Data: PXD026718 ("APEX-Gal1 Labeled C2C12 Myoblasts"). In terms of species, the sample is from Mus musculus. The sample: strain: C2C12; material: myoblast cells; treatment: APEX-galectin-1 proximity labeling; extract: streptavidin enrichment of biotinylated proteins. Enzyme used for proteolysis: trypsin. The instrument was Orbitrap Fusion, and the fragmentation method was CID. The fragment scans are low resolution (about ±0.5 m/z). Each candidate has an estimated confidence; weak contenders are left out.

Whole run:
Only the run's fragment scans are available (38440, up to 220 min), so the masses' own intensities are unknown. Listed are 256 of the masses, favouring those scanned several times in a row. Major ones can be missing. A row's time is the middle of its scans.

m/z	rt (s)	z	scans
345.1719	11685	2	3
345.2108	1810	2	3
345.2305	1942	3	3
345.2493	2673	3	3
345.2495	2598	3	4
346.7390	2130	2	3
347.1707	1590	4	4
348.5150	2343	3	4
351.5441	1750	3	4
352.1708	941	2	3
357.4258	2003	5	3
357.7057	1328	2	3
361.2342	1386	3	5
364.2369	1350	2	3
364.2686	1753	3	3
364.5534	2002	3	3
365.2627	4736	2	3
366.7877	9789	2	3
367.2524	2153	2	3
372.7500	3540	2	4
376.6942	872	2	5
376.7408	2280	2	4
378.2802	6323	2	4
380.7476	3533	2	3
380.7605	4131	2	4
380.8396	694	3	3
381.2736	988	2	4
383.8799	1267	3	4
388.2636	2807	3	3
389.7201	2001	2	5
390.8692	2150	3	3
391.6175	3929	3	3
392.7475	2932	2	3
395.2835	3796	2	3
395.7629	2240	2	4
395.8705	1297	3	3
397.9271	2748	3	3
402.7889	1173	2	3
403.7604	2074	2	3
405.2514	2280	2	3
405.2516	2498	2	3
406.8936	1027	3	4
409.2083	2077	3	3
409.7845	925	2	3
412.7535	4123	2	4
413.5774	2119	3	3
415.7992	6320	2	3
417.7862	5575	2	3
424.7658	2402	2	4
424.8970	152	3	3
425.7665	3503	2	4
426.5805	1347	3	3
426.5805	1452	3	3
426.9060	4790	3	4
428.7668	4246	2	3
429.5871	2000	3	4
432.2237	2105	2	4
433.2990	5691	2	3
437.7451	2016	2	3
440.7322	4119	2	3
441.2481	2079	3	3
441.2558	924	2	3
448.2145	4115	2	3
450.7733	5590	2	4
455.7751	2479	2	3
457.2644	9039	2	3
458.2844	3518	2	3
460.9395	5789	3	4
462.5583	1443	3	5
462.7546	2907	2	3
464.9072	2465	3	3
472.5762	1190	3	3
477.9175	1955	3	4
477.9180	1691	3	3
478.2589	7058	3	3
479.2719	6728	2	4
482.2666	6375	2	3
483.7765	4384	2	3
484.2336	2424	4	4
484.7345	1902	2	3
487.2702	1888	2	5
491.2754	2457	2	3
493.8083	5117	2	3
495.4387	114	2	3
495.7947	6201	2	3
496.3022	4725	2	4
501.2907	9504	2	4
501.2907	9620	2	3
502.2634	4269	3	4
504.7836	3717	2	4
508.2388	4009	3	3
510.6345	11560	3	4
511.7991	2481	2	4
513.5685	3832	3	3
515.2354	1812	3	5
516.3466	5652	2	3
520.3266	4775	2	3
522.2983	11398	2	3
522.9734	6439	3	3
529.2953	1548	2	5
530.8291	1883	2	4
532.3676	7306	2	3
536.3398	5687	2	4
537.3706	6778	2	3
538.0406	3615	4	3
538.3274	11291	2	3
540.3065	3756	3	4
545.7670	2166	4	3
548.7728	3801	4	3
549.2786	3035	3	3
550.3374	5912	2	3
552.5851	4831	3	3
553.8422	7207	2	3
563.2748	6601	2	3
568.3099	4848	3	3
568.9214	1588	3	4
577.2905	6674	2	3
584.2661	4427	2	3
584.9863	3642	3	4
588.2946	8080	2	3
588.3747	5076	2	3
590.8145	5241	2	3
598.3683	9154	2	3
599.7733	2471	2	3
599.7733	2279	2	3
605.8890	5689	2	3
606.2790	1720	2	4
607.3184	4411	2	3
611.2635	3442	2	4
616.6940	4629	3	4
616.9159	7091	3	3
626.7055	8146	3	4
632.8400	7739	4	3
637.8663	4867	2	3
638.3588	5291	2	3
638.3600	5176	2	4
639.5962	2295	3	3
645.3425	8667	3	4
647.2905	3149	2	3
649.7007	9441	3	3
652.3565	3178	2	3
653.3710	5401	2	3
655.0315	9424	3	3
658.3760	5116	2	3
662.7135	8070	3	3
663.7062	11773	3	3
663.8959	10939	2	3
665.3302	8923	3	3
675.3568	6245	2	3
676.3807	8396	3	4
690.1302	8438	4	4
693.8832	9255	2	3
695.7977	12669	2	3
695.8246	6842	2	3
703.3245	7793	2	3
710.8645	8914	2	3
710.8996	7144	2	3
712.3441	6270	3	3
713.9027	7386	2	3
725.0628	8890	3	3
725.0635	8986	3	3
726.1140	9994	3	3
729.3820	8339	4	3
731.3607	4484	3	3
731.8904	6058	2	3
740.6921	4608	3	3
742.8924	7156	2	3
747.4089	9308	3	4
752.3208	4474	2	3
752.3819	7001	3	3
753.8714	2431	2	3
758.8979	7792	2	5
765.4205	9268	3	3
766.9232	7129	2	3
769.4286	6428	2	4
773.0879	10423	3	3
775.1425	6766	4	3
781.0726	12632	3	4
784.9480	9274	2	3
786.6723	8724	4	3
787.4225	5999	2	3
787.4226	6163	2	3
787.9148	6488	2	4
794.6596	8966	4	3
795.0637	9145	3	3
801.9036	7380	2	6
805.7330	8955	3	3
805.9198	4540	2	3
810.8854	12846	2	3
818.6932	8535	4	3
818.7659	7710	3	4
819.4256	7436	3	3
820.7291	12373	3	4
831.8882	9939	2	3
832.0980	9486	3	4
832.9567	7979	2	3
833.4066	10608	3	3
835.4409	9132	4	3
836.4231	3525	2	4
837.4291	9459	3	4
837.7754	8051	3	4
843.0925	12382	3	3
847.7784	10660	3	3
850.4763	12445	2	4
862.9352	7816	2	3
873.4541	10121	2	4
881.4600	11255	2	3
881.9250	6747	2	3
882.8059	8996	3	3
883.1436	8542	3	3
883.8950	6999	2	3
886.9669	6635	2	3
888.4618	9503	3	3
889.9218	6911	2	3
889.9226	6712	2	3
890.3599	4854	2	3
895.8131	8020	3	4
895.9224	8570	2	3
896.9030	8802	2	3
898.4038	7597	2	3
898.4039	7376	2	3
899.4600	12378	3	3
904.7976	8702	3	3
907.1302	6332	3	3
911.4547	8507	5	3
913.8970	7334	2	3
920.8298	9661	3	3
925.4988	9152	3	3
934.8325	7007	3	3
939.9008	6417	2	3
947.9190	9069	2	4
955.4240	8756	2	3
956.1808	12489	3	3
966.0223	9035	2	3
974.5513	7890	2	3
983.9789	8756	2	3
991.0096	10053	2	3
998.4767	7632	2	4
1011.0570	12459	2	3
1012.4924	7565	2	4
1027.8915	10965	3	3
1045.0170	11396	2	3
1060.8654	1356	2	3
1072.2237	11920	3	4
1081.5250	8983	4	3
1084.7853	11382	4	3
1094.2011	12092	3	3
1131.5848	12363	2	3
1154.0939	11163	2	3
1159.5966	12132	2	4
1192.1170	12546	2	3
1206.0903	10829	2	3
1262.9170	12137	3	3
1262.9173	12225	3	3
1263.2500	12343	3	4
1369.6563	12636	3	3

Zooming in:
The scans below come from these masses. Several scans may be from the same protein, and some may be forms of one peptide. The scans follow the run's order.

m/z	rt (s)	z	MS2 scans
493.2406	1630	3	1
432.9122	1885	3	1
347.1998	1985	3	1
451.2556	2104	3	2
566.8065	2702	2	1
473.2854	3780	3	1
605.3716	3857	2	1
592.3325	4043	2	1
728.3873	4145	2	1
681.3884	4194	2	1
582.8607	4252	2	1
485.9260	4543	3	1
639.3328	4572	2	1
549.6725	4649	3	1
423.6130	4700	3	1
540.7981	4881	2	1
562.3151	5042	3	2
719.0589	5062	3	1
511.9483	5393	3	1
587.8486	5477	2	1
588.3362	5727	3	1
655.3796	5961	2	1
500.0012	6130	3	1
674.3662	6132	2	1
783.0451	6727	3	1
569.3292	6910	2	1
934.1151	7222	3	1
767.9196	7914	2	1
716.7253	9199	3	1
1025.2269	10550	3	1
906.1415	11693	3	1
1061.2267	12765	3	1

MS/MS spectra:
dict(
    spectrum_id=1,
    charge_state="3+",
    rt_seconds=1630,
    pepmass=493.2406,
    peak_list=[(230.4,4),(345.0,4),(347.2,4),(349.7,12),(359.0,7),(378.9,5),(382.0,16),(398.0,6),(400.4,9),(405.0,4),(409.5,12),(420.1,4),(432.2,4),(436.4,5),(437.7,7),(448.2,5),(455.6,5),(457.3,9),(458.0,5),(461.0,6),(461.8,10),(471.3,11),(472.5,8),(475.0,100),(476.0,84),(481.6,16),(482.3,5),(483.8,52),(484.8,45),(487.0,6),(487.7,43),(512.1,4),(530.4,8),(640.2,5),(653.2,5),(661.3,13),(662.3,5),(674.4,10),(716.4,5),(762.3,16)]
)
Fragment assignments: 347.2 y3; 661.3 y6; 762.3 y7; 382.0 y7²⁺; 475.0 y9²⁺; 530.4 b3; 716.4 b5; 409.5 b6²⁺; 457.3 y4-H2O; 400.4 b6-H2O²⁺; 662.3 y6 isotope
Leading candidate: GDK(+229.16)GETGEQGDR
Conf.: confident, 99%
Source protein: Collagen alpha-1(I) chain (Col1a1, P11087)

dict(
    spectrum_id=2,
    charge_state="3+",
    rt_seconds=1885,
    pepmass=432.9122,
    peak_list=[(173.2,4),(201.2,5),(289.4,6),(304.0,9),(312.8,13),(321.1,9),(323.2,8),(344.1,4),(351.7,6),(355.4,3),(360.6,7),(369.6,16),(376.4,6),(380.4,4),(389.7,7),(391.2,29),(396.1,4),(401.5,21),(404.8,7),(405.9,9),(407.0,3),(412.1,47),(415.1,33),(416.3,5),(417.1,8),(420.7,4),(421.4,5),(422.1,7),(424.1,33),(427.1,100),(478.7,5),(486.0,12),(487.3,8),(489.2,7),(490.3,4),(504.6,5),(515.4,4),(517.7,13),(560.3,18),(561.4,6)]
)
Fragment assignments: 489.2 y4; 560.3 y5; 405.9 y7²⁺; 487.3 b2; 312.8 b3²⁺; 369.6 b4²⁺; 404.8 b5²⁺; 427.1 p-H2O³⁺; 561.4 y5 isotope
Leading candidate: EK(+229.16)HLAAENR
Conf.: confident, 98%
Source protein: Myosin-9 (Myh9, Q8VDD5)

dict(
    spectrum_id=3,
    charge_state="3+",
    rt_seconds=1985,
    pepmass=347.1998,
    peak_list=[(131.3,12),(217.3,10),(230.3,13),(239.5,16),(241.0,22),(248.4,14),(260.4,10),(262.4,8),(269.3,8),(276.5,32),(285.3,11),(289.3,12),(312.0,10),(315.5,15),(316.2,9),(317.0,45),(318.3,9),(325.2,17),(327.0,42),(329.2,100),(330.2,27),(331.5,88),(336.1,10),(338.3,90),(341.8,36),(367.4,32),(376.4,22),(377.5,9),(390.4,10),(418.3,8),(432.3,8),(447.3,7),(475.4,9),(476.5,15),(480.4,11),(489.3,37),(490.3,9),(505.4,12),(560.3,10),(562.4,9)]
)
Relative to scan 2, this peptide measures about 257.14 Da lighter. Recurring here: scan 2's y4 and y5. Shifted by that mass, divided by the ion's charge: scan 2's b4²⁺ to 241.0 (b2²⁺ here), b5²⁺ to 276.5 (b3²⁺ here).
Fragment assignments: 289.3 y2; 418.3 y3; 489.3 y4; 560.3 y5; 367.4 b1; 480.4 b2; 241.0 b2²⁺; 276.5 b3²⁺; 312.0 b4²⁺; 376.4 b5²⁺; 490.3 y4 isotope
Leading candidate: (+229.16)-HLAAENR
Conf.: probable, 90%
Source protein: Myosin-9 (Myh9, Q8VDD5)

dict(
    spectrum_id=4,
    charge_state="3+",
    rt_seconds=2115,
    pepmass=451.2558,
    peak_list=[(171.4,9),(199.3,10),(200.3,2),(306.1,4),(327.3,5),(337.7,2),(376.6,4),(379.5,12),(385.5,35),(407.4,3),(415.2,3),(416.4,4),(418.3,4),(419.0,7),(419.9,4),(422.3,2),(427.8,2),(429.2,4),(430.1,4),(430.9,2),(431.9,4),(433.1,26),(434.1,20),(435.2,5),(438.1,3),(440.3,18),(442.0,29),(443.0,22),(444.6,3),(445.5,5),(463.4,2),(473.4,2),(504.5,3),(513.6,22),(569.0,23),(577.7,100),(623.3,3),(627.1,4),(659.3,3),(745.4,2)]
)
Fragment assignments: 473.4 y2; 513.6 y7²⁺; 577.7 y8²⁺; 627.1 y9²⁺; 199.3 b2; 327.3 b3; 440.3 b8²⁺; 379.5 y8-H2O³⁺; 171.4 a2
Leading candidate: VVQEQGTHPK(+229.16)
Conf.: confident, 98%
Source protein: Myosin-9 (Myh9, Q8VDD5)

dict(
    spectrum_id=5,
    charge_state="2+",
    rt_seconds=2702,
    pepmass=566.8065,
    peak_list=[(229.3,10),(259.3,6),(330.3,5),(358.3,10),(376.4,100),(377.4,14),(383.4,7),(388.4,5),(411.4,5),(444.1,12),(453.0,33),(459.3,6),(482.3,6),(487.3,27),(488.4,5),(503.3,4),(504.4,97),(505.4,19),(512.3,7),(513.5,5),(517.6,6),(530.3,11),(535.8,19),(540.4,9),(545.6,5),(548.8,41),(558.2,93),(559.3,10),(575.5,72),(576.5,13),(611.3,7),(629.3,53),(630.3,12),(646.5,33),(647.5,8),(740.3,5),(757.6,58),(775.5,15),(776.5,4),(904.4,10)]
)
Fragment assignments: 376.4 y1; 504.4 y2; 575.5 y3; 646.5 y4; 775.5 y5; 388.4 y5²⁺; 904.4 y6; 453.0 y6²⁺; 517.6 y7²⁺; 229.3 b2; 358.3 b3; 487.3 b4; 629.3 b6; 757.6 b7; 444.1 y6-H2O²⁺; 540.4 b5-H2O; 611.3 b6-H2O; 740.3 b7-NH3; 330.3 a3; 459.3 a4; 530.3 a5; 558.2 p-H2O²⁺; 377.4 y1 isotope; 488.4 b4 isotope; 505.4 y2 isotope; 576.5 y3 isotope; 630.3 b6 isotope; 647.5 y4 isotope; 776.5 y5 isotope
Leading candidate: VEEEAAQK(+229.16)
Conf.: confident, 99%
Source protein: Myosin-9 (Myh9, Q8VDD5)

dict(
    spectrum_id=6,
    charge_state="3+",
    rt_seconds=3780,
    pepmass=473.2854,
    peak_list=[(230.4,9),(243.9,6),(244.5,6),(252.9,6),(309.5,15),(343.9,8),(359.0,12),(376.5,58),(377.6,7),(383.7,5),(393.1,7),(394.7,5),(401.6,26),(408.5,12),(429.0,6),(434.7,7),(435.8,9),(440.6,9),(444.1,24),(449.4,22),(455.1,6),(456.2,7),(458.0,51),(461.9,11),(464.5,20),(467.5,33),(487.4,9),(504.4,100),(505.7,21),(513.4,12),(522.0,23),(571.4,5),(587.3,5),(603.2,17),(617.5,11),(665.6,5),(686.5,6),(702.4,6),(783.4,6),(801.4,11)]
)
Fragment assignments: 376.5 y1; 504.4 y2; 252.9 y2²⁺; 617.5 y3; 309.5 y3²⁺; 603.2 y6²⁺; 440.6 y7³⁺; 571.4 b3; 686.5 b4; 343.9 b4²⁺; 801.4 b5; 401.6 b5²⁺; 458.0 b6²⁺; 522.0 b7²⁺; 487.4 y2-NH3; 783.4 b5-H2O; 467.5 p-H2O³⁺; 377.6 y1 isotope
Leading candidate: VNK(+229.16)DDIQK(+229.16)
Conf.: confident, 98%
Source protein: Myosin-9 (Myh9, Q8VDD5) (or a close relative)

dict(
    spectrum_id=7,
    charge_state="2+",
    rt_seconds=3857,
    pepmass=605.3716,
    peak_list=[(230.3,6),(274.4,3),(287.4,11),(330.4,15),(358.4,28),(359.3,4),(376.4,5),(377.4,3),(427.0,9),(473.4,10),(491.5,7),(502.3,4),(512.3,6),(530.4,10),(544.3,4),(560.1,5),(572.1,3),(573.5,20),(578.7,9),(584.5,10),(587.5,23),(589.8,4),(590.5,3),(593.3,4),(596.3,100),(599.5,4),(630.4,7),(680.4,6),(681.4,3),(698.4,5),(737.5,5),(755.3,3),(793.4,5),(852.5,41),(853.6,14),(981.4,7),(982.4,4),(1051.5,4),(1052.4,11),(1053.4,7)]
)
Fragment assignments: 376.4 y1; 473.4 y2; 530.4 y3; 698.4 y5; 852.5 y7; 427.0 y7²⁺; 287.4 b1; 358.4 b2; 680.4 b6; 737.5 b7; 584.5 y4-NH3; 330.4 a2; 596.3 p-H2O²⁺; 853.6 y7 isotope
Leading candidate: (+229.16)-GAPGPAGPK(+229.16)
Conf.: confident, 99%
Source protein: Collagen alpha-1(I) chain (Col1a1, P11087)

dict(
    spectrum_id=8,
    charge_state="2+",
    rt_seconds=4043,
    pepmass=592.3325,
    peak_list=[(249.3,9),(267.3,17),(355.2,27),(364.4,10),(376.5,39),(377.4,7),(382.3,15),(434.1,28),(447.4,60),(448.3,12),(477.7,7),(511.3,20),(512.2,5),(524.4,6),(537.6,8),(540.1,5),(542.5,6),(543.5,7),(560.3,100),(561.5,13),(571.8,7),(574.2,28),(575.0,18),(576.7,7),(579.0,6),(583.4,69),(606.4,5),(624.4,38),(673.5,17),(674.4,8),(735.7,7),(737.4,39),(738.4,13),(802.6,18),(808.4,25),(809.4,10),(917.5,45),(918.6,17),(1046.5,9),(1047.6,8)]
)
Fragment assignments: 376.5 y1; 447.4 y2; 560.3 y3; 673.5 y4; 802.6 y5; 917.5 y6; 1046.5 y7; 267.3 b2; 382.3 b3; 511.3 b4; 624.4 b5; 737.4 b6; 808.4 b7; 542.5 y3-H2O; 543.5 y3-NH3; 249.3 b2-H2O; 364.4 b3-H2O; 606.4 b5-H2O; 583.4 p-H2O²⁺; 377.4 y1 isotope; 448.3 y2 isotope; 512.2 b4 isotope; 561.5 y3 isotope; 674.4 y4 isotope; 738.4 b6 isotope; 809.4 b7 isotope; 918.6 y6 isotope
Leading candidate: HEDELLAK(+229.16)
Conf.: confident, 99%
Source protein: Myosin-9 (Myh9, Q8VDD5)

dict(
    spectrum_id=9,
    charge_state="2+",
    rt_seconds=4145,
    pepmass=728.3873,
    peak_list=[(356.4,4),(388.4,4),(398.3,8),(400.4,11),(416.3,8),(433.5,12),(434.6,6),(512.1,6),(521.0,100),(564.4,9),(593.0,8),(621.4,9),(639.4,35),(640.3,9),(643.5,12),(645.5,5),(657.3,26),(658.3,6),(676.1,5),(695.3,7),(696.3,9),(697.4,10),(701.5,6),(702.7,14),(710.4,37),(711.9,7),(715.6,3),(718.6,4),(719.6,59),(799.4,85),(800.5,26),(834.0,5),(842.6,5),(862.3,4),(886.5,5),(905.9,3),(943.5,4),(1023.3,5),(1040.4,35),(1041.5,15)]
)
Fragment assignments: 433.5 y2; 645.5 y4; 702.7 y5; 799.4 y6; 886.5 y7; 943.5 y8; 1040.4 y9; 521.0 y9²⁺; 564.4 y10²⁺; 593.0 y11²⁺; 643.5 y12²⁺; 416.3 b5; 657.3 b8; 398.3 b5-H2O; 639.4 b8-H2O; 388.4 a5; 719.6 p-H2O²⁺; 640.3 b8-H2O isotope; 658.3 b8 isotope; 800.5 y6 isotope; 1041.5 y9 isotope
Leading candidate: GLTGSPGSPGPDGK(+229.16)
Conf.: confident, 99%
Source protein: Collagen alpha-1(I) chain (Col1a1, P11087)

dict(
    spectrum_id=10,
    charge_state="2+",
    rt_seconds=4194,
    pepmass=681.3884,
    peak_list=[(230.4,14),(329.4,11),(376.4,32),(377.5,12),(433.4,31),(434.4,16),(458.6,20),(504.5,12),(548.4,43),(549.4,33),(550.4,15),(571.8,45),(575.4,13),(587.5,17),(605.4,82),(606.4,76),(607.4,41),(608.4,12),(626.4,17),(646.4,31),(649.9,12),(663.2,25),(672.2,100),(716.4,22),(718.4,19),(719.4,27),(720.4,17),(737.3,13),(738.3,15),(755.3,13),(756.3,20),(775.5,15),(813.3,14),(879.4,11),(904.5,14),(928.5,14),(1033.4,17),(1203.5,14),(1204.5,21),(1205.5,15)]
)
Against scan 5, the neutral mass is about 229.16 Da heavier. The peaks in common include that scan's y1, y2, y3, y4, y5 and y6. Moved by the same mass: scan 5's b3 to 587.5, b4 to 716.4.
Fragment assignments: 376.4 y1; 504.5 y2; 575.4 y3; 646.4 y4; 775.5 y5; 904.5 y6; 329.4 b1; 587.5 b3; 716.4 b4; 672.2 p-H2O²⁺
Leading candidate: (+229.16)-VEEEAAQK(+229.16)
Conf.: confident, 99%
Source protein: Myosin-9 (Myh9, Q8VDD5)

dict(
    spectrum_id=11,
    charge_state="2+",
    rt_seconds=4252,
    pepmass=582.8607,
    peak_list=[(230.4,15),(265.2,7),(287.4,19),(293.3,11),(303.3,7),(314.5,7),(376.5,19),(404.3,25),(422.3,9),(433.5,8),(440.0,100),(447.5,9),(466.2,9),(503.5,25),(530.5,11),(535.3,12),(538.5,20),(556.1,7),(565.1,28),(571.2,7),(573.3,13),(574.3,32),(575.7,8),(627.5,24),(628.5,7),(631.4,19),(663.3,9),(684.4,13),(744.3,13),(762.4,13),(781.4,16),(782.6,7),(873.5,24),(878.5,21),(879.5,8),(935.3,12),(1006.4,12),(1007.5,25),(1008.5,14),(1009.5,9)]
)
Fragment assignments: 376.5 y1; 433.5 y2; 530.5 y3; 627.5 y4; 314.5 y4²⁺; 684.4 y5; 781.4 y6; 878.5 y7; 440.0 y7²⁺; 287.4 b1; 538.5 b4; 574.3 p-H2O²⁺; 628.5 y4 isotope; 782.6 y6 isotope; 879.5 y7 isotope
Leading candidate: (+229.16)-GPPGPPGK(+229.16)
Conf.: confident, 99%
Source protein: Collagen alpha-1(I) chain (Col1a1, P11087) (or a close relative)

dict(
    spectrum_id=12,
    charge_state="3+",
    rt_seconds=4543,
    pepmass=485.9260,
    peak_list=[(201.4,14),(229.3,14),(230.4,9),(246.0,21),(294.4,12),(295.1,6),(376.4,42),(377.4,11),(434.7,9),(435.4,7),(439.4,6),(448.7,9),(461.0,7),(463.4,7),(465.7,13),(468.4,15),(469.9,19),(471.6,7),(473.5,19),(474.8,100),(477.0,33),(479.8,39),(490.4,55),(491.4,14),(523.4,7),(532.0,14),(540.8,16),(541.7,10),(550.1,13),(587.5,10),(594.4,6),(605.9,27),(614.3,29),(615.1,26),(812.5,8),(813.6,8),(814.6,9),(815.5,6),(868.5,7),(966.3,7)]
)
Fragment assignments: none made
Leading candidate: no peptide assigned

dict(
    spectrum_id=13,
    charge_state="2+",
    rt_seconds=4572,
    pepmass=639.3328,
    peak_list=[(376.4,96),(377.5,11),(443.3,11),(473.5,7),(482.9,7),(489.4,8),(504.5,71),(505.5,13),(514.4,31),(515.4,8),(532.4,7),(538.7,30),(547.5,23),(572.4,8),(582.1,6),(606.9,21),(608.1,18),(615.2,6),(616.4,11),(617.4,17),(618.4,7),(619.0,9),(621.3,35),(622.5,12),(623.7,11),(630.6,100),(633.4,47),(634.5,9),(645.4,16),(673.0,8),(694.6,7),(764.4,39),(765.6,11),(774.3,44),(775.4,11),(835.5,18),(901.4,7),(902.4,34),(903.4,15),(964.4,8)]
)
Fragment assignments: 376.4 y1; 504.5 y2; 633.4 y3; 764.4 y4; 835.5 y5; 964.4 y6; 482.9 y6²⁺; 547.5 y7²⁺; 443.3 b4; 514.4 b5; 645.4 b6; 774.3 b7; 902.4 b8; 616.4 y3-NH3; 617.4 a6; 630.6 p-H2O²⁺; 377.5 y1 isotope; 505.5 y2 isotope; 515.4 b5 isotope; 634.5 y3 isotope; 765.6 y4 isotope; 775.4 b7 isotope; 903.4 b8 isotope
Leading candidate: ALEEAMEQK(+229.16)
Conf.: confident, 99%
Source protein: Myosin-9 (Myh9, Q8VDD5)

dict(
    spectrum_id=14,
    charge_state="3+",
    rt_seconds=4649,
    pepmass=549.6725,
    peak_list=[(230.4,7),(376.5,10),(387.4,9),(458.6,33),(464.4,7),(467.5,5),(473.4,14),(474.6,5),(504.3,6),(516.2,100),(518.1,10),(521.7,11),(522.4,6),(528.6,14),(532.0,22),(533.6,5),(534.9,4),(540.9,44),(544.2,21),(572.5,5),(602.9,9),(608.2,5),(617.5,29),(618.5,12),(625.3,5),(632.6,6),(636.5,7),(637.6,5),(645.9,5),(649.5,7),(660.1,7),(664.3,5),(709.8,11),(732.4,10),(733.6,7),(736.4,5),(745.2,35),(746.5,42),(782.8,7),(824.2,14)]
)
Against scan 6, the neutral mass is about 229.16 Da heavier. Recurring here: scan 6's y1, y2, y3 and y6²⁺. Shifted by that mass, divided by the ion's charge: scan 6's b4²⁺ to 458.6, b5²⁺ to 516.2, b6²⁺ to 572.5, b7²⁺ to 636.5.
Fragment assignments: 376.5 y1; 504.3 y2; 617.5 y3; 732.4 y4; 602.9 y6²⁺; 660.1 y7²⁺; 458.6 b4²⁺; 516.2 b5²⁺; 572.5 b6²⁺; 636.5 b7²⁺; 618.5 y3 isotope
Leading candidate: (+229.16)-VNK(+229.16)DDIQK(+229.16)
Conf.: confident, 98%
Source protein: Myosin-9 (Myh9, Q8VDD5) (or a close relative)

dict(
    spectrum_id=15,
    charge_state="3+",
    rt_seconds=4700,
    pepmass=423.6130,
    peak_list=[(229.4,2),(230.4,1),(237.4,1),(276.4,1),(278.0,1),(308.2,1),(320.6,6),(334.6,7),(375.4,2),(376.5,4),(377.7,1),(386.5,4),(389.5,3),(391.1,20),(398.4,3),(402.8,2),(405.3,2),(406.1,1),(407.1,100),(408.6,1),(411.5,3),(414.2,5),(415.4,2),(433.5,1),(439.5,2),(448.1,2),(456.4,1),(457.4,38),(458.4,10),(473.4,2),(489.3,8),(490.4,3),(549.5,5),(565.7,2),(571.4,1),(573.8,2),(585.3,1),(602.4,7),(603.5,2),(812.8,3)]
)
Fragment assignments: 489.3 y4; 602.4 y5; 407.1 y7²⁺; 457.4 b2; 229.4 b2²⁺; 391.1 b5²⁺; 448.1 b6²⁺; 458.4 b2 isotope; 490.4 y4 isotope; 603.5 y5 isotope
Leading candidate: VK(+229.16)PLLNSIR
Conf.: probable, 95%
Source protein: Myosin-9 (Myh9, Q8VDD5)

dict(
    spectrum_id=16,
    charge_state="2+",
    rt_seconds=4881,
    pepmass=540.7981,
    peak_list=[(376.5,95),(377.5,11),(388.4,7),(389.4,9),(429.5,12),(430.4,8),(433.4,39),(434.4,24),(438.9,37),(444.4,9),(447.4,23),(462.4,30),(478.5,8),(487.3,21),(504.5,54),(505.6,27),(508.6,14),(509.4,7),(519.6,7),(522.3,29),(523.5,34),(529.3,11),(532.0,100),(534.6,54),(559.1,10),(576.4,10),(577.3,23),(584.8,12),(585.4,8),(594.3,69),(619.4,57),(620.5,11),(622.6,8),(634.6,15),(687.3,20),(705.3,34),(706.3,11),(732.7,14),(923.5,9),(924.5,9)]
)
Fragment assignments: 376.5 y1; 447.4 y2; 504.5 y3; 619.4 y4; 732.7 y5; 438.9 y7²⁺; 462.4 b5; 577.3 b6; 634.6 b7; 705.3 b8; 487.3 y3-NH3; 444.4 b5-H2O; 687.3 b8-H2O; 532.0 p-H2O²⁺; 377.5 y1 isotope; 620.5 y4 isotope; 706.3 b8 isotope
Leading candidate: GFSGLDGAK(+229.16)
Conf.: confident, 99%
Source protein: Collagen alpha-1(I) chain (Col1a1, P11087)

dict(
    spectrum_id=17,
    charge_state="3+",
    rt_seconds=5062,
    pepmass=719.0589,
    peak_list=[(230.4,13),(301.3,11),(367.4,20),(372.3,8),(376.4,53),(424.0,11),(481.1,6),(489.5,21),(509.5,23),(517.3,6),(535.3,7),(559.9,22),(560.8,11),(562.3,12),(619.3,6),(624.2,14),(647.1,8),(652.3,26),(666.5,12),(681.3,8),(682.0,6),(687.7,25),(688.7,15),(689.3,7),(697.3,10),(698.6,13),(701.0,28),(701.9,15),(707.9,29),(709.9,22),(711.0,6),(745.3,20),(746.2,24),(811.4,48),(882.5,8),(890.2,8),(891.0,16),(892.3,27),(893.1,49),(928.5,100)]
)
Fragment assignments: 376.4 y1; 367.4 y2²⁺; 424.0 y3²⁺; 481.1 y4²⁺; 509.5 y5²⁺; 559.9 y6²⁺; 624.2 y7²⁺; 811.4 y10²⁺; 928.5 y12²⁺; 619.3 y12³⁺; 652.3 y13³⁺; 681.3 y14³⁺; 301.3 b3; 372.3 b4; 535.3 b5; 666.5 b6; 517.3 b5-H2O
Leading candidate: NSVAYMDQQTGNLK(+229.16)K(+229.16)
Conf.: confident, 99%
Source protein: Collagen alpha-1(I) chain (Col1a1, P11087)

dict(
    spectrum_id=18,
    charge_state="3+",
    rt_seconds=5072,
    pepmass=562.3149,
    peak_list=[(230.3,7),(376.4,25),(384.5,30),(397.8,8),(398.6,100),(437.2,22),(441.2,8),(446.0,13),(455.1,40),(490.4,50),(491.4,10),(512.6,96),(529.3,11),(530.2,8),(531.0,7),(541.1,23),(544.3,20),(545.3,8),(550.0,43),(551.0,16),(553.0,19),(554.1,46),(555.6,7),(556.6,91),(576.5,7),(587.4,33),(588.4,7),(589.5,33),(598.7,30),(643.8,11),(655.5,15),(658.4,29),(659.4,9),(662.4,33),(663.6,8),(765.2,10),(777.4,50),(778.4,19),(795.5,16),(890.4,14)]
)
Fragment assignments: 376.4 y1; 490.4 y2; 662.4 y4; 777.4 y5; 550.0 y8²⁺; 587.4 b3; 658.4 b4; 795.5 b5; 398.6 b5²⁺; 455.1 b6²⁺; 512.6 b7²⁺; 598.7 b9²⁺; 655.5 b10²⁺; 544.3 y3-NH3; 589.5 b9-H2O²⁺; 446.0 y6²⁺ or b6-H2O²⁺; 890.4 y6 or b6-H2O; 556.6 p-H2O³⁺; 491.4 y2 isotope; 545.3 y3-NH3 isotope; 588.4 b3 isotope; 659.4 b4 isotope; 663.6 y4 isotope; 778.4 y5 isotope
Leading candidate: (+229.16)-DLEAHIDTANK(+229.16)
Conf.: confident, 98%
Source protein: Myosin-9 (Myh9, Q8VDD5)

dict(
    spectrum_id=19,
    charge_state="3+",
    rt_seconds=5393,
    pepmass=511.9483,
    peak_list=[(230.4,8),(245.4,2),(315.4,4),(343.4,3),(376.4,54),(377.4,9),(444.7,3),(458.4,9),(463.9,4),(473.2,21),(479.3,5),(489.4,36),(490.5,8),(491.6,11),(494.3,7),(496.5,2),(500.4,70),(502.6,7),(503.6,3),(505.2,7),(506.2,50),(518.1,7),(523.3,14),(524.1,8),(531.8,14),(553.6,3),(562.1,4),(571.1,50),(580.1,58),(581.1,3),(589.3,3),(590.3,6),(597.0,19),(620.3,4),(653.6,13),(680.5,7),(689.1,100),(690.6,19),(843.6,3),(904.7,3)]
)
Fragment assignments: 376.4 y1; 489.4 y2; 245.4 y2²⁺; 590.3 y3; 518.1 y7²⁺; 500.4 b4; 315.4 b5²⁺; 843.6 b7; 523.3 b9²⁺; 580.1 b10²⁺; 571.1 b10-H2O²⁺; 506.2 p-H2O³⁺; 377.4 y1 isotope; 490.5 y2 isotope
Leading candidate: DRDLEVDTTLK(+229.16)
Conf.: probable, 95%
Source protein: Collagen alpha-1(I) chain (Col1a1, P11087)

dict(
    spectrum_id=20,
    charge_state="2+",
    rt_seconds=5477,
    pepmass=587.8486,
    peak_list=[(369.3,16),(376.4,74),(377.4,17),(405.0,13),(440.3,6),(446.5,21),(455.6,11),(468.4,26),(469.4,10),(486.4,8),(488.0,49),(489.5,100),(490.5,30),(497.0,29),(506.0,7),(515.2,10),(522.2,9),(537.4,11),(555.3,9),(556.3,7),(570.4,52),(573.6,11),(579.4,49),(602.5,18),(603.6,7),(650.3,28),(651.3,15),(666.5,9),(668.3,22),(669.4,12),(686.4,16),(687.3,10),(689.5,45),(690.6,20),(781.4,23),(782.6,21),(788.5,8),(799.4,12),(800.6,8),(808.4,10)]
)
Fragment assignments: 376.4 y1; 489.5 y2; 602.5 y3; 689.5 y4; 788.5 y5; 486.4 b4; 686.4 b6; 799.4 b7; 468.4 b4-H2O; 555.3 b5-H2O; 668.3 b6-H2O; 377.4 y1 isotope; 469.4 b4-H2O isotope; 490.5 y2 isotope; 603.6 y3 isotope; 690.6 y4 isotope; 800.6 b7 isotope
Leading candidate: EQEVSILK(+229.16)
Conf.: confident, 99%
Source protein: Myosin-9 (Myh9, Q8VDD5)

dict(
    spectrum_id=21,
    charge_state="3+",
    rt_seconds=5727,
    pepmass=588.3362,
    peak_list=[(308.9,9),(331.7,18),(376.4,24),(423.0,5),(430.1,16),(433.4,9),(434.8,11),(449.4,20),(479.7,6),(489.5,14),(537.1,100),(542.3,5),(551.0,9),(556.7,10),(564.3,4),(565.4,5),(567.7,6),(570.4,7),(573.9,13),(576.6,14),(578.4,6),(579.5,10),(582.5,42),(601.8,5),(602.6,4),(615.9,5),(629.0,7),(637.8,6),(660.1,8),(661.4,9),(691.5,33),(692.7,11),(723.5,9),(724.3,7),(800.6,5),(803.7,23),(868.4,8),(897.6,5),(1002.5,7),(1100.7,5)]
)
Against scan 19, this peptide measures about 229.16 Da heavier. Shared peaks include that scan's y1 and y2. Moved by the same mass, divided by the ion's charge: that scan's b5²⁺ to 430.1, b9²⁺ to 637.8.
Fragment assignments: 376.4 y1; 489.5 y2; 691.5 y4; 308.9 b3²⁺; 430.1 b5²⁺; 537.1 b7²⁺; 637.8 b9²⁺; 565.4 y8-H2O²⁺; 578.4 b8-H2O²⁺; 629.0 b9-H2O²⁺; 582.5 p-H2O³⁺; 692.7 y4 isotope
Leading candidate: (+229.16)-DRDLEVDTTLK(+229.16)
Conf.: probable, 95%
Source protein: Collagen alpha-1(I) chain (Col1a1, P11087)

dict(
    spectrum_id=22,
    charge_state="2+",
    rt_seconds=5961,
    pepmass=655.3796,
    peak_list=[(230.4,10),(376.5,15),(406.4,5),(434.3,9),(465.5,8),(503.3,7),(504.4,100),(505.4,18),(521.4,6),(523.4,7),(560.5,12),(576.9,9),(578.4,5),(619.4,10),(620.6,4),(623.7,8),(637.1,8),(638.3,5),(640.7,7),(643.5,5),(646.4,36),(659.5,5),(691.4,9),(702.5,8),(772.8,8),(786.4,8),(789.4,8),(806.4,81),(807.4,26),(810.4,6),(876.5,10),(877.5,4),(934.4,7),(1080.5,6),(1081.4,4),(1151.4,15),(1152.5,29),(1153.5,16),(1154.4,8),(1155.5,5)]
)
Compared with scan 16, this peptide measures about 229.16 Da heavier. The peaks in common include that scan's y1, y3 and y4. Shifted by that mass: scan 16's b5 to 691.4, b6 to 806.4, b8 to 934.4.
Fragment assignments: 376.5 y1; 504.4 y3; 619.4 y4; 789.4 y6; 876.5 y7; 434.3 b2; 521.4 b3; 578.4 b4; 691.4 b5; 806.4 b6; 934.4 b8; 503.3 b3-H2O; 406.4 a2; 646.4 p-H2O²⁺; 505.4 y3 isotope; 620.6 y4 isotope; 807.4 b6 isotope; 877.5 y7 isotope
Leading candidate: (+229.16)-GFSGLDGAK(+229.16)
Conf.: confident, 99%
Source protein: Collagen alpha-1(I) chain (Col1a1, P11087)

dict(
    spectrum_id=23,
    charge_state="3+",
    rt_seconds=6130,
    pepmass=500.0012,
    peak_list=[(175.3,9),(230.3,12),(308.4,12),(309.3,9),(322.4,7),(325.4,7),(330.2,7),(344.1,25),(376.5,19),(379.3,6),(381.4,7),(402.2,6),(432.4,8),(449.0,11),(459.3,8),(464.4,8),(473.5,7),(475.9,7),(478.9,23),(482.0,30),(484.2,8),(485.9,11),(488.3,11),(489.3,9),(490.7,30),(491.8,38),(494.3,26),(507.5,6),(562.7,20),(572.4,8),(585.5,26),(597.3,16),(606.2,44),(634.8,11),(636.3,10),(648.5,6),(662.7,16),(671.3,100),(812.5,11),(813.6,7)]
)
Fragment assignments: 175.3 y1; 812.5 y7; 585.5 y8²⁺; 344.1 b2²⁺; 449.0 b4²⁺; 562.7 b6²⁺; 606.2 b7²⁺; 662.7 b8²⁺; 494.3 p-H2O³⁺; 813.6 y7 isotope
Leading candidate: (+229.16)-VK(+229.16)PLLNSIR
Conf.: confident, 98%
Source protein: Myosin-9 (Myh9, Q8VDD5)

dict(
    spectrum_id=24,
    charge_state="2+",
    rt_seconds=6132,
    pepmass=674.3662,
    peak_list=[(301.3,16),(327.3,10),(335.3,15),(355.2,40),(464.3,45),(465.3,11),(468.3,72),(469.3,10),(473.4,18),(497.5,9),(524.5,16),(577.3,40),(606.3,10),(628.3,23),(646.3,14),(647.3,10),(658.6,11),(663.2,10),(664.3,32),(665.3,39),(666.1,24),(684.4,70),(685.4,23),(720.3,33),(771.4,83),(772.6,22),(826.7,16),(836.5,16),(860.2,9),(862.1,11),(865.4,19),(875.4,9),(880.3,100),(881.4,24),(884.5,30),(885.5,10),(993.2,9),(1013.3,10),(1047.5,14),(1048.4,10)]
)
Fragment assignments: 473.4 y2; 684.4 y4; 771.4 y5; 884.5 y6; 1047.5 y7; 524.5 y7²⁺; 301.3 b2; 464.3 b3; 577.3 b4; 664.3 b5; 875.4 b7; 646.3 b5-H2O; 665.3 p-H2O²⁺; 465.3 b3 isotope; 685.4 y4 isotope; 772.6 y5 isotope; 885.5 y6 isotope; 1048.4 y7 isotope
Leading candidate: NWYISPNPK(+229.16)
Conf.: confident, 99%
Source protein: Collagen alpha-1(I) chain (Col1a1, P11087)

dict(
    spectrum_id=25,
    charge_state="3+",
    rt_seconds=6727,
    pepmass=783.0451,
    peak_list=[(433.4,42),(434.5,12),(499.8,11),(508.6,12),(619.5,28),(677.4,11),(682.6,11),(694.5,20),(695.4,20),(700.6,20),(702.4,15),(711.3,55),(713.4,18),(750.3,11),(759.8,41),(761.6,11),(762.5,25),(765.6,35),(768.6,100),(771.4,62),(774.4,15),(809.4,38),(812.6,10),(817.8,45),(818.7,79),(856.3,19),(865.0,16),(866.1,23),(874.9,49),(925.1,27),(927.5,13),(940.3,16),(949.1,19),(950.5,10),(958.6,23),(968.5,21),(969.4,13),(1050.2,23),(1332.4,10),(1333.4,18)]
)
Fragment assignments: 433.4 y2; 619.5 y3; 508.6 y7²⁺; 682.6 y10²⁺; 711.3 y11²⁺; 768.6 y12²⁺; 817.8 y13²⁺; 874.9 y14²⁺; 925.1 y15²⁺; 968.5 y16²⁺; 1050.2 y17²⁺; 700.6 y17³⁺; 713.4 b6; 812.6 b7; 927.5 b8; 865.0 b16²⁺; 695.4 b6-H2O; 949.1 b17-H2O²⁺; 434.5 y2 isotope
Leading candidate: FTYSTLVDGC(+57.02)TSHTGTWGK(+229.16)
Conf.: confident, 99%
Source protein: Collagen alpha-1(I) chain (Col1a1, P11087)

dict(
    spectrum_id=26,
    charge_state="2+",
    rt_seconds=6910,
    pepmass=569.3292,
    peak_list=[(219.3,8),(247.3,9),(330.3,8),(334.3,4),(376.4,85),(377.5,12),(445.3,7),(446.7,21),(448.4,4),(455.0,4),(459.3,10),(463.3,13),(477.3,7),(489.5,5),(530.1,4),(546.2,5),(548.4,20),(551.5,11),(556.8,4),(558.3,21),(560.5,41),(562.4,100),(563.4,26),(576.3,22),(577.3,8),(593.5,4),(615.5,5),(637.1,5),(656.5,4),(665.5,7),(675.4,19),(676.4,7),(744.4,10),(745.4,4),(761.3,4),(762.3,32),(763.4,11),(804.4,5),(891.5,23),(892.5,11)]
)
Fragment assignments: 376.4 y1; 562.4 y2; 675.4 y3; 804.4 y4; 891.5 y5; 446.7 y5²⁺; 247.3 b2; 334.3 b3; 463.3 b4; 576.3 b5; 762.3 b6; 445.3 b4-H2O; 558.3 b5-H2O; 744.4 b6-H2O; 219.3 a2; 548.4 a5; 560.5 p-H2O²⁺; 377.5 y1 isotope; 563.4 y2 isotope; 577.3 b5 isotope; 676.4 y3 isotope; 745.4 b6-H2O isotope; 763.4 b6 isotope; 892.5 y5 isotope
Leading candidate: FVSELWK(+229.16)
Conf.: confident, 98%
Source protein: Myosin-9 (Myh9, Q8VDD5)

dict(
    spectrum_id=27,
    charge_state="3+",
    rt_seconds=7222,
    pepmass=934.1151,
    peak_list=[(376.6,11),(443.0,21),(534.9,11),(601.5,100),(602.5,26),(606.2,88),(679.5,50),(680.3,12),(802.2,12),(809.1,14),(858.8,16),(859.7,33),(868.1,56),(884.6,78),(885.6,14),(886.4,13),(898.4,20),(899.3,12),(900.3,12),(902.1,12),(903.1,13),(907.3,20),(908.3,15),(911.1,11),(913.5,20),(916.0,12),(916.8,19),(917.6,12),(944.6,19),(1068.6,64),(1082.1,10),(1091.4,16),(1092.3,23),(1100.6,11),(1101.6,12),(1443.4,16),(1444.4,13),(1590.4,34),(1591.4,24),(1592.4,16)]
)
Fragment assignments: 601.5 y3; 884.6 y6; 443.0 y6²⁺; 606.2 y9²⁺; 679.5 y10²⁺; 809.1 y12²⁺; 859.7 y13²⁺; 898.4 b7; 1443.4 b12; 1590.4 b13; 1100.6 b19²⁺; 1091.4 b19-H2O²⁺; 602.5 y3 isotope; 885.6 y6 isotope; 899.3 b7 isotope; 1444.4 b12 isotope; 1591.4 b13 isotope
Leading candidate: VYC(+57.02)NMETGQTC(+57.02)VFPTQPSVPQK(+229.16)
Conf.: probable, 90%
Source protein: Collagen alpha-1(I) chain (Col1a1, P11087)

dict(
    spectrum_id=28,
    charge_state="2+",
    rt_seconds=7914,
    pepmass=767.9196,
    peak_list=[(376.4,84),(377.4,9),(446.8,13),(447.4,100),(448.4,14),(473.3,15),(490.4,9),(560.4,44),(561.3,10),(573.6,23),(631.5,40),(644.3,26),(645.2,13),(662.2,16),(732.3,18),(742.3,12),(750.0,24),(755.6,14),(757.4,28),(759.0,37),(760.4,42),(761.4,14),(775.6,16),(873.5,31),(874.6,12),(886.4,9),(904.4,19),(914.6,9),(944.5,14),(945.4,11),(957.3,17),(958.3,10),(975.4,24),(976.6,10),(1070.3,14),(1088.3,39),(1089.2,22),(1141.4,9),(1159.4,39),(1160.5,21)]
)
Fragment assignments: 376.4 y1; 447.4 y2; 560.4 y3; 631.5 y4; 760.4 y5; 873.5 y6; 944.5 y7; 662.2 b6; 904.4 b8; 975.4 b9; 1088.3 b10; 1159.4 b11; 644.3 b6-H2O; 757.4 b7-H2O; 886.4 b8-H2O; 957.3 b9-H2O; 1070.3 b10-H2O; 1141.4 b11-H2O; 759.0 p-H2O²⁺; 377.4 y1 isotope; 448.4 y2 isotope; 561.3 y3 isotope; 761.4 y5 isotope; 874.6 y6 isotope; 945.4 y7 isotope; 1089.2 b10 isotope; 1160.5 b11 isotope
Leading candidate: EQADFAIEALAK(+229.16)
Conf.: probable, 85%
Not ruled out: EQADFALEALAK(+229.16) [unlikely, 10%]
The I/L forms fit the peaks equally well.
Source protein: Myosin-9 (Myh9, Q8VDD5) (or a close relative)

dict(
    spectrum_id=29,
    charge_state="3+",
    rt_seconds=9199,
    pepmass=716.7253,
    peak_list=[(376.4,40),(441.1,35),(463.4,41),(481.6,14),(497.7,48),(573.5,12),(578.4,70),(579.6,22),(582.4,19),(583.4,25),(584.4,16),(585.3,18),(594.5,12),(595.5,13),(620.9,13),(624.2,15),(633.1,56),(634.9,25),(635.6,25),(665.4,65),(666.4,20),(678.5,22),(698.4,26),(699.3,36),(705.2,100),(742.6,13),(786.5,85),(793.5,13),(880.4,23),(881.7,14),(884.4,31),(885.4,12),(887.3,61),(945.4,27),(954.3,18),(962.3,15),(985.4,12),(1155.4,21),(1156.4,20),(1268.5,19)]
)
Fragment assignments: 376.4 y1; 463.4 y2; 665.4 y4; 793.5 y5; 880.4 y6; 441.1 y6²⁺; 497.7 y7²⁺; 582.4 y9²⁺; 633.1 y10²⁺; 954.3 y16²⁺; 583.4 b5; 698.4 b6; 884.4 b8; 985.4 b9; 1268.5 b12; 634.9 b12²⁺; 678.5 b13²⁺; 742.6 b14²⁺; 887.3 b17²⁺; 573.5 y9-H2O²⁺; 578.4 y3 or b11²⁺; 666.4 y4 isotope; 885.4 b8 isotope
Leading candidate: LQVELDSVTGLLSQSDSK(+229.16)
Conf.: confident, 99%
Source protein: Myosin-9 (Myh9, Q8VDD5)

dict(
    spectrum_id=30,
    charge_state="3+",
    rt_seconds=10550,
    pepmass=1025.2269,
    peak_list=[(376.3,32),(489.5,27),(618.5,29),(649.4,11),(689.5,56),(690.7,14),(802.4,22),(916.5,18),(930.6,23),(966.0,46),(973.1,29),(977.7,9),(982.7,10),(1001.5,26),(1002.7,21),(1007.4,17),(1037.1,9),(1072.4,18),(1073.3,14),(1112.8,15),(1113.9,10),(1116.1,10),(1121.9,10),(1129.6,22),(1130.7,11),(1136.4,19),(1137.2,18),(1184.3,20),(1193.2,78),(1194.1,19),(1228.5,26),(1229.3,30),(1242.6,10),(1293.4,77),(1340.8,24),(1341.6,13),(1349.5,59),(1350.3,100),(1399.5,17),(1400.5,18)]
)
Fragment assignments: 376.3 y1; 489.5 y2; 618.5 y3; 689.5 y4; 802.4 y5; 930.6 y6; 1001.5 y7; 1129.6 y8; 1242.6 y9; 916.5 b15²⁺; 973.1 b16²⁺; 1037.1 b17²⁺; 1072.4 b18²⁺; 1136.4 b19²⁺; 1193.2 b20²⁺; 1293.4 b22²⁺; 1349.5 b23²⁺; 1184.3 b20-H2O²⁺; 1340.8 b23-H2O²⁺; 1228.5 b21²⁺ or y21-H2O²⁺; 1130.7 y8 isotope
Leading candidate: K(+229.16)LEGDSTDLSDQIAELQAQIAELK(+229.16)
Conf.: likely, 75%
Not ruled out: (+229.16)-KLEGDSTDLSDQIAELQAQIAELK(+229.16) [unlikely, 15%]
The peaks do not settle the modification site.
Source protein: Myosin-9 (Myh9, Q8VDD5)

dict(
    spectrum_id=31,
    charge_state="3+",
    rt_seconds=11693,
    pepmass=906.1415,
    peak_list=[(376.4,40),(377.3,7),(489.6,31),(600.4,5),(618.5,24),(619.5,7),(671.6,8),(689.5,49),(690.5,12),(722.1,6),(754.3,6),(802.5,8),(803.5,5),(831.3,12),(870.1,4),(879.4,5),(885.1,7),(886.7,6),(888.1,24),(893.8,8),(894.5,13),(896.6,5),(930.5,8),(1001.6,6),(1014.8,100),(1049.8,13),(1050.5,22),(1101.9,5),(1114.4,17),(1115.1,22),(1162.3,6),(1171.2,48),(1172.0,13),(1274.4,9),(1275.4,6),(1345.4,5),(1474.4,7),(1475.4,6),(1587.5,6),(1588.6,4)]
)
Fragment assignments: 376.4 y1; 489.6 y2; 618.5 y3; 689.5 y4; 802.5 y5; 930.5 y6; 1001.6 y7; 722.1 y11²⁺; 831.3 b8; 1274.4 b12; 1345.4 b13; 1587.5 b15; 893.8 b17²⁺; 1014.8 b19²⁺; 1050.5 b20²⁺; 1114.4 b21²⁺; 1171.2 b22²⁺; 600.4 y3-H2O; 885.1 b17-H2O²⁺; 377.3 y1 isotope; 619.5 y3 isotope; 690.5 y4 isotope; 803.5 y5 isotope; 1275.4 b12 isotope; 1588.6 b15 isotope
Leading candidate: LEGDSTDLSDQIAELQAQIAELK(+229.16)
Conf.: confident, 99%
Source protein: Myosin-9 (Myh9, Q8VDD5)

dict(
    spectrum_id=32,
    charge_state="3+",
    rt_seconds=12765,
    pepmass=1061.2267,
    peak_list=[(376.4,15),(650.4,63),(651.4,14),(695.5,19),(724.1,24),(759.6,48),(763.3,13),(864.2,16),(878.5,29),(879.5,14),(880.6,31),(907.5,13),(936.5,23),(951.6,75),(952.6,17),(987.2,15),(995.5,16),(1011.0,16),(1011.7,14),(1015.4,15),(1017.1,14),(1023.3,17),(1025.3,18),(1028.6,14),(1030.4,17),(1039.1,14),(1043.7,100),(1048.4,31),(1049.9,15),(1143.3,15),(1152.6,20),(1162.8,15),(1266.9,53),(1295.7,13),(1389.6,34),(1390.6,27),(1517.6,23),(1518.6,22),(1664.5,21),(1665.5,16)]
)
Fragment assignments: 650.4 y6; 763.3 y7; 878.5 y8; 1048.4 y10; 1664.5 y15; 880.6 b6; 951.6 b7; 1389.6 b11; 695.5 b11²⁺; 724.1 b12²⁺; 1517.6 b13; 759.6 b13²⁺; 1152.6 b20²⁺; 1266.9 b22²⁺; 1030.4 y10-H2O or b8-H2O; 651.4 y6 isotope; 879.5 y8 isotope; 952.6 b7 isotope; 1390.6 b11 isotope; 1518.6 b13 isotope; 1665.5 y15 isotope
Leading candidate: (+229.16)-LPIIDVAPLDIGAPDQEFGLDIGPAC(+57.02)FV
Conf.: probable, 90%
Source protein: Collagen alpha-1(I) chain (Col1a1, P11087)

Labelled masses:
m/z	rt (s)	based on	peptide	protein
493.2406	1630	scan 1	GDK(+229.16)GETGEQGDR	Col1a1
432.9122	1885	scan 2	EK(+229.16)HLAAENR	Myh9
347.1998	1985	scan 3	(+229.16)-HLAAENR	Myh9
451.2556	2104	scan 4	VVQEQGTHPK(+229.16)	Myh9
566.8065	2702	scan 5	VEEEAAQK(+229.16)	Myh9
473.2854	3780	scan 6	VNK(+229.16)DDIQK(+229.16)	Myh9 (or a close relative)
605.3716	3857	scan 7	(+229.16)-GAPGPAGPK(+229.16)	Col1a1
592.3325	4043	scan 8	HEDELLAK(+229.16)	Myh9
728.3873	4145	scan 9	GLTGSPGSPGPDGK(+229.16)	Col1a1
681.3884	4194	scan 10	(+229.16)-VEEEAAQK(+229.16)	Myh9
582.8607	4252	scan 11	(+229.16)-GPPGPPGK(+229.16)	Col1a1 (or a close relative)
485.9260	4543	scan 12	unassigned	-
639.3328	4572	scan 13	ALEEAMEQK(+229.16)	Myh9
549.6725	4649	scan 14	(+229.16)-VNK(+229.16)DDIQK(+229.16)	Myh9 (or a close relative)
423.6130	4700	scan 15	VK(+229.16)PLLNSIR	Myh9
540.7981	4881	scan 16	GFSGLDGAK(+229.16)	Col1a1
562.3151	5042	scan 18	(+229.16)-DLEAHIDTANK(+229.16)	Myh9
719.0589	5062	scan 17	NSVAYMDQQTGNLK(+229.16)K(+229.16)	Col1a1
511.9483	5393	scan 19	DRDLEVDTTLK(+229.16)	Col1a1
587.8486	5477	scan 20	EQEVSILK(+229.16)	Myh9
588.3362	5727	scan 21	(+229.16)-DRDLEVDTTLK(+229.16)	Col1a1
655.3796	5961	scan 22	(+229.16)-GFSGLDGAK(+229.16)	Col1a1
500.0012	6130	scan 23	(+229.16)-VK(+229.16)PLLNSIR	Myh9
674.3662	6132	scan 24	NWYISPNPK(+229.16)	Col1a1
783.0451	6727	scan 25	FTYSTLVDGC(+57.02)TSHTGTWGK(+229.16)	Col1a1
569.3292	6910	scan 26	FVSELWK(+229.16)	Myh9
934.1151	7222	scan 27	VYC(+57.02)NMETGQTC(+57.02)VFPTQPSVPQK(+229.16)	Col1a1
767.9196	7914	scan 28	EQADFAIEALAK(+229.16)	Myh9 (or a close relative)
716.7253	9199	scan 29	LQVELDSVTGLLSQSDSK(+229.16)	Myh9
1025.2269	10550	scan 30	K(+229.16)LEGDSTDLSDQIAELQAQIAELK(+229.16) (site uncertain)	Myh9
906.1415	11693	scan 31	LEGDSTDLSDQIAELQAQIAELK(+229.16)	Myh9
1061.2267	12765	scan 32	(+229.16)-LPIIDVAPLDIGAPDQEFGLDIGPAC(+57.02)FV	Col1a1

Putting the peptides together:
- Scans 1, 7, 9, 11, 16, 17, 19, 21, 22, 24, 25, 27 and 32: 11 peptides of Collagen alpha-1(I) chain (Col1a1, P11087). These scans cover residues 210-217, 258-266, 501-509, 528-541, 1083-1094, 1215-1225, 1278-1308, 1361-1375, 1395-1413 and 1426-1453 of its 1453 residues. 1 of the peptides could also come from a close relative.
- Scans 2, 3, 4, 5, 6, 8, 10, 13, 14, 15, 18, 20, 23, 26, 28, 29, 30 and 31: 15 peptides of Myosin-9 (Myh9, Q8VDD5). These scans cover residues 67-74, 408-419, 546-555, 607-613, 834-850, 859-867, 1052-1075, 1092-1099, 1166-1173, 1278-1295, 1484-1492 and 1621-1631 of its 1960 residues. 2 of the peptides could also come from a close relative.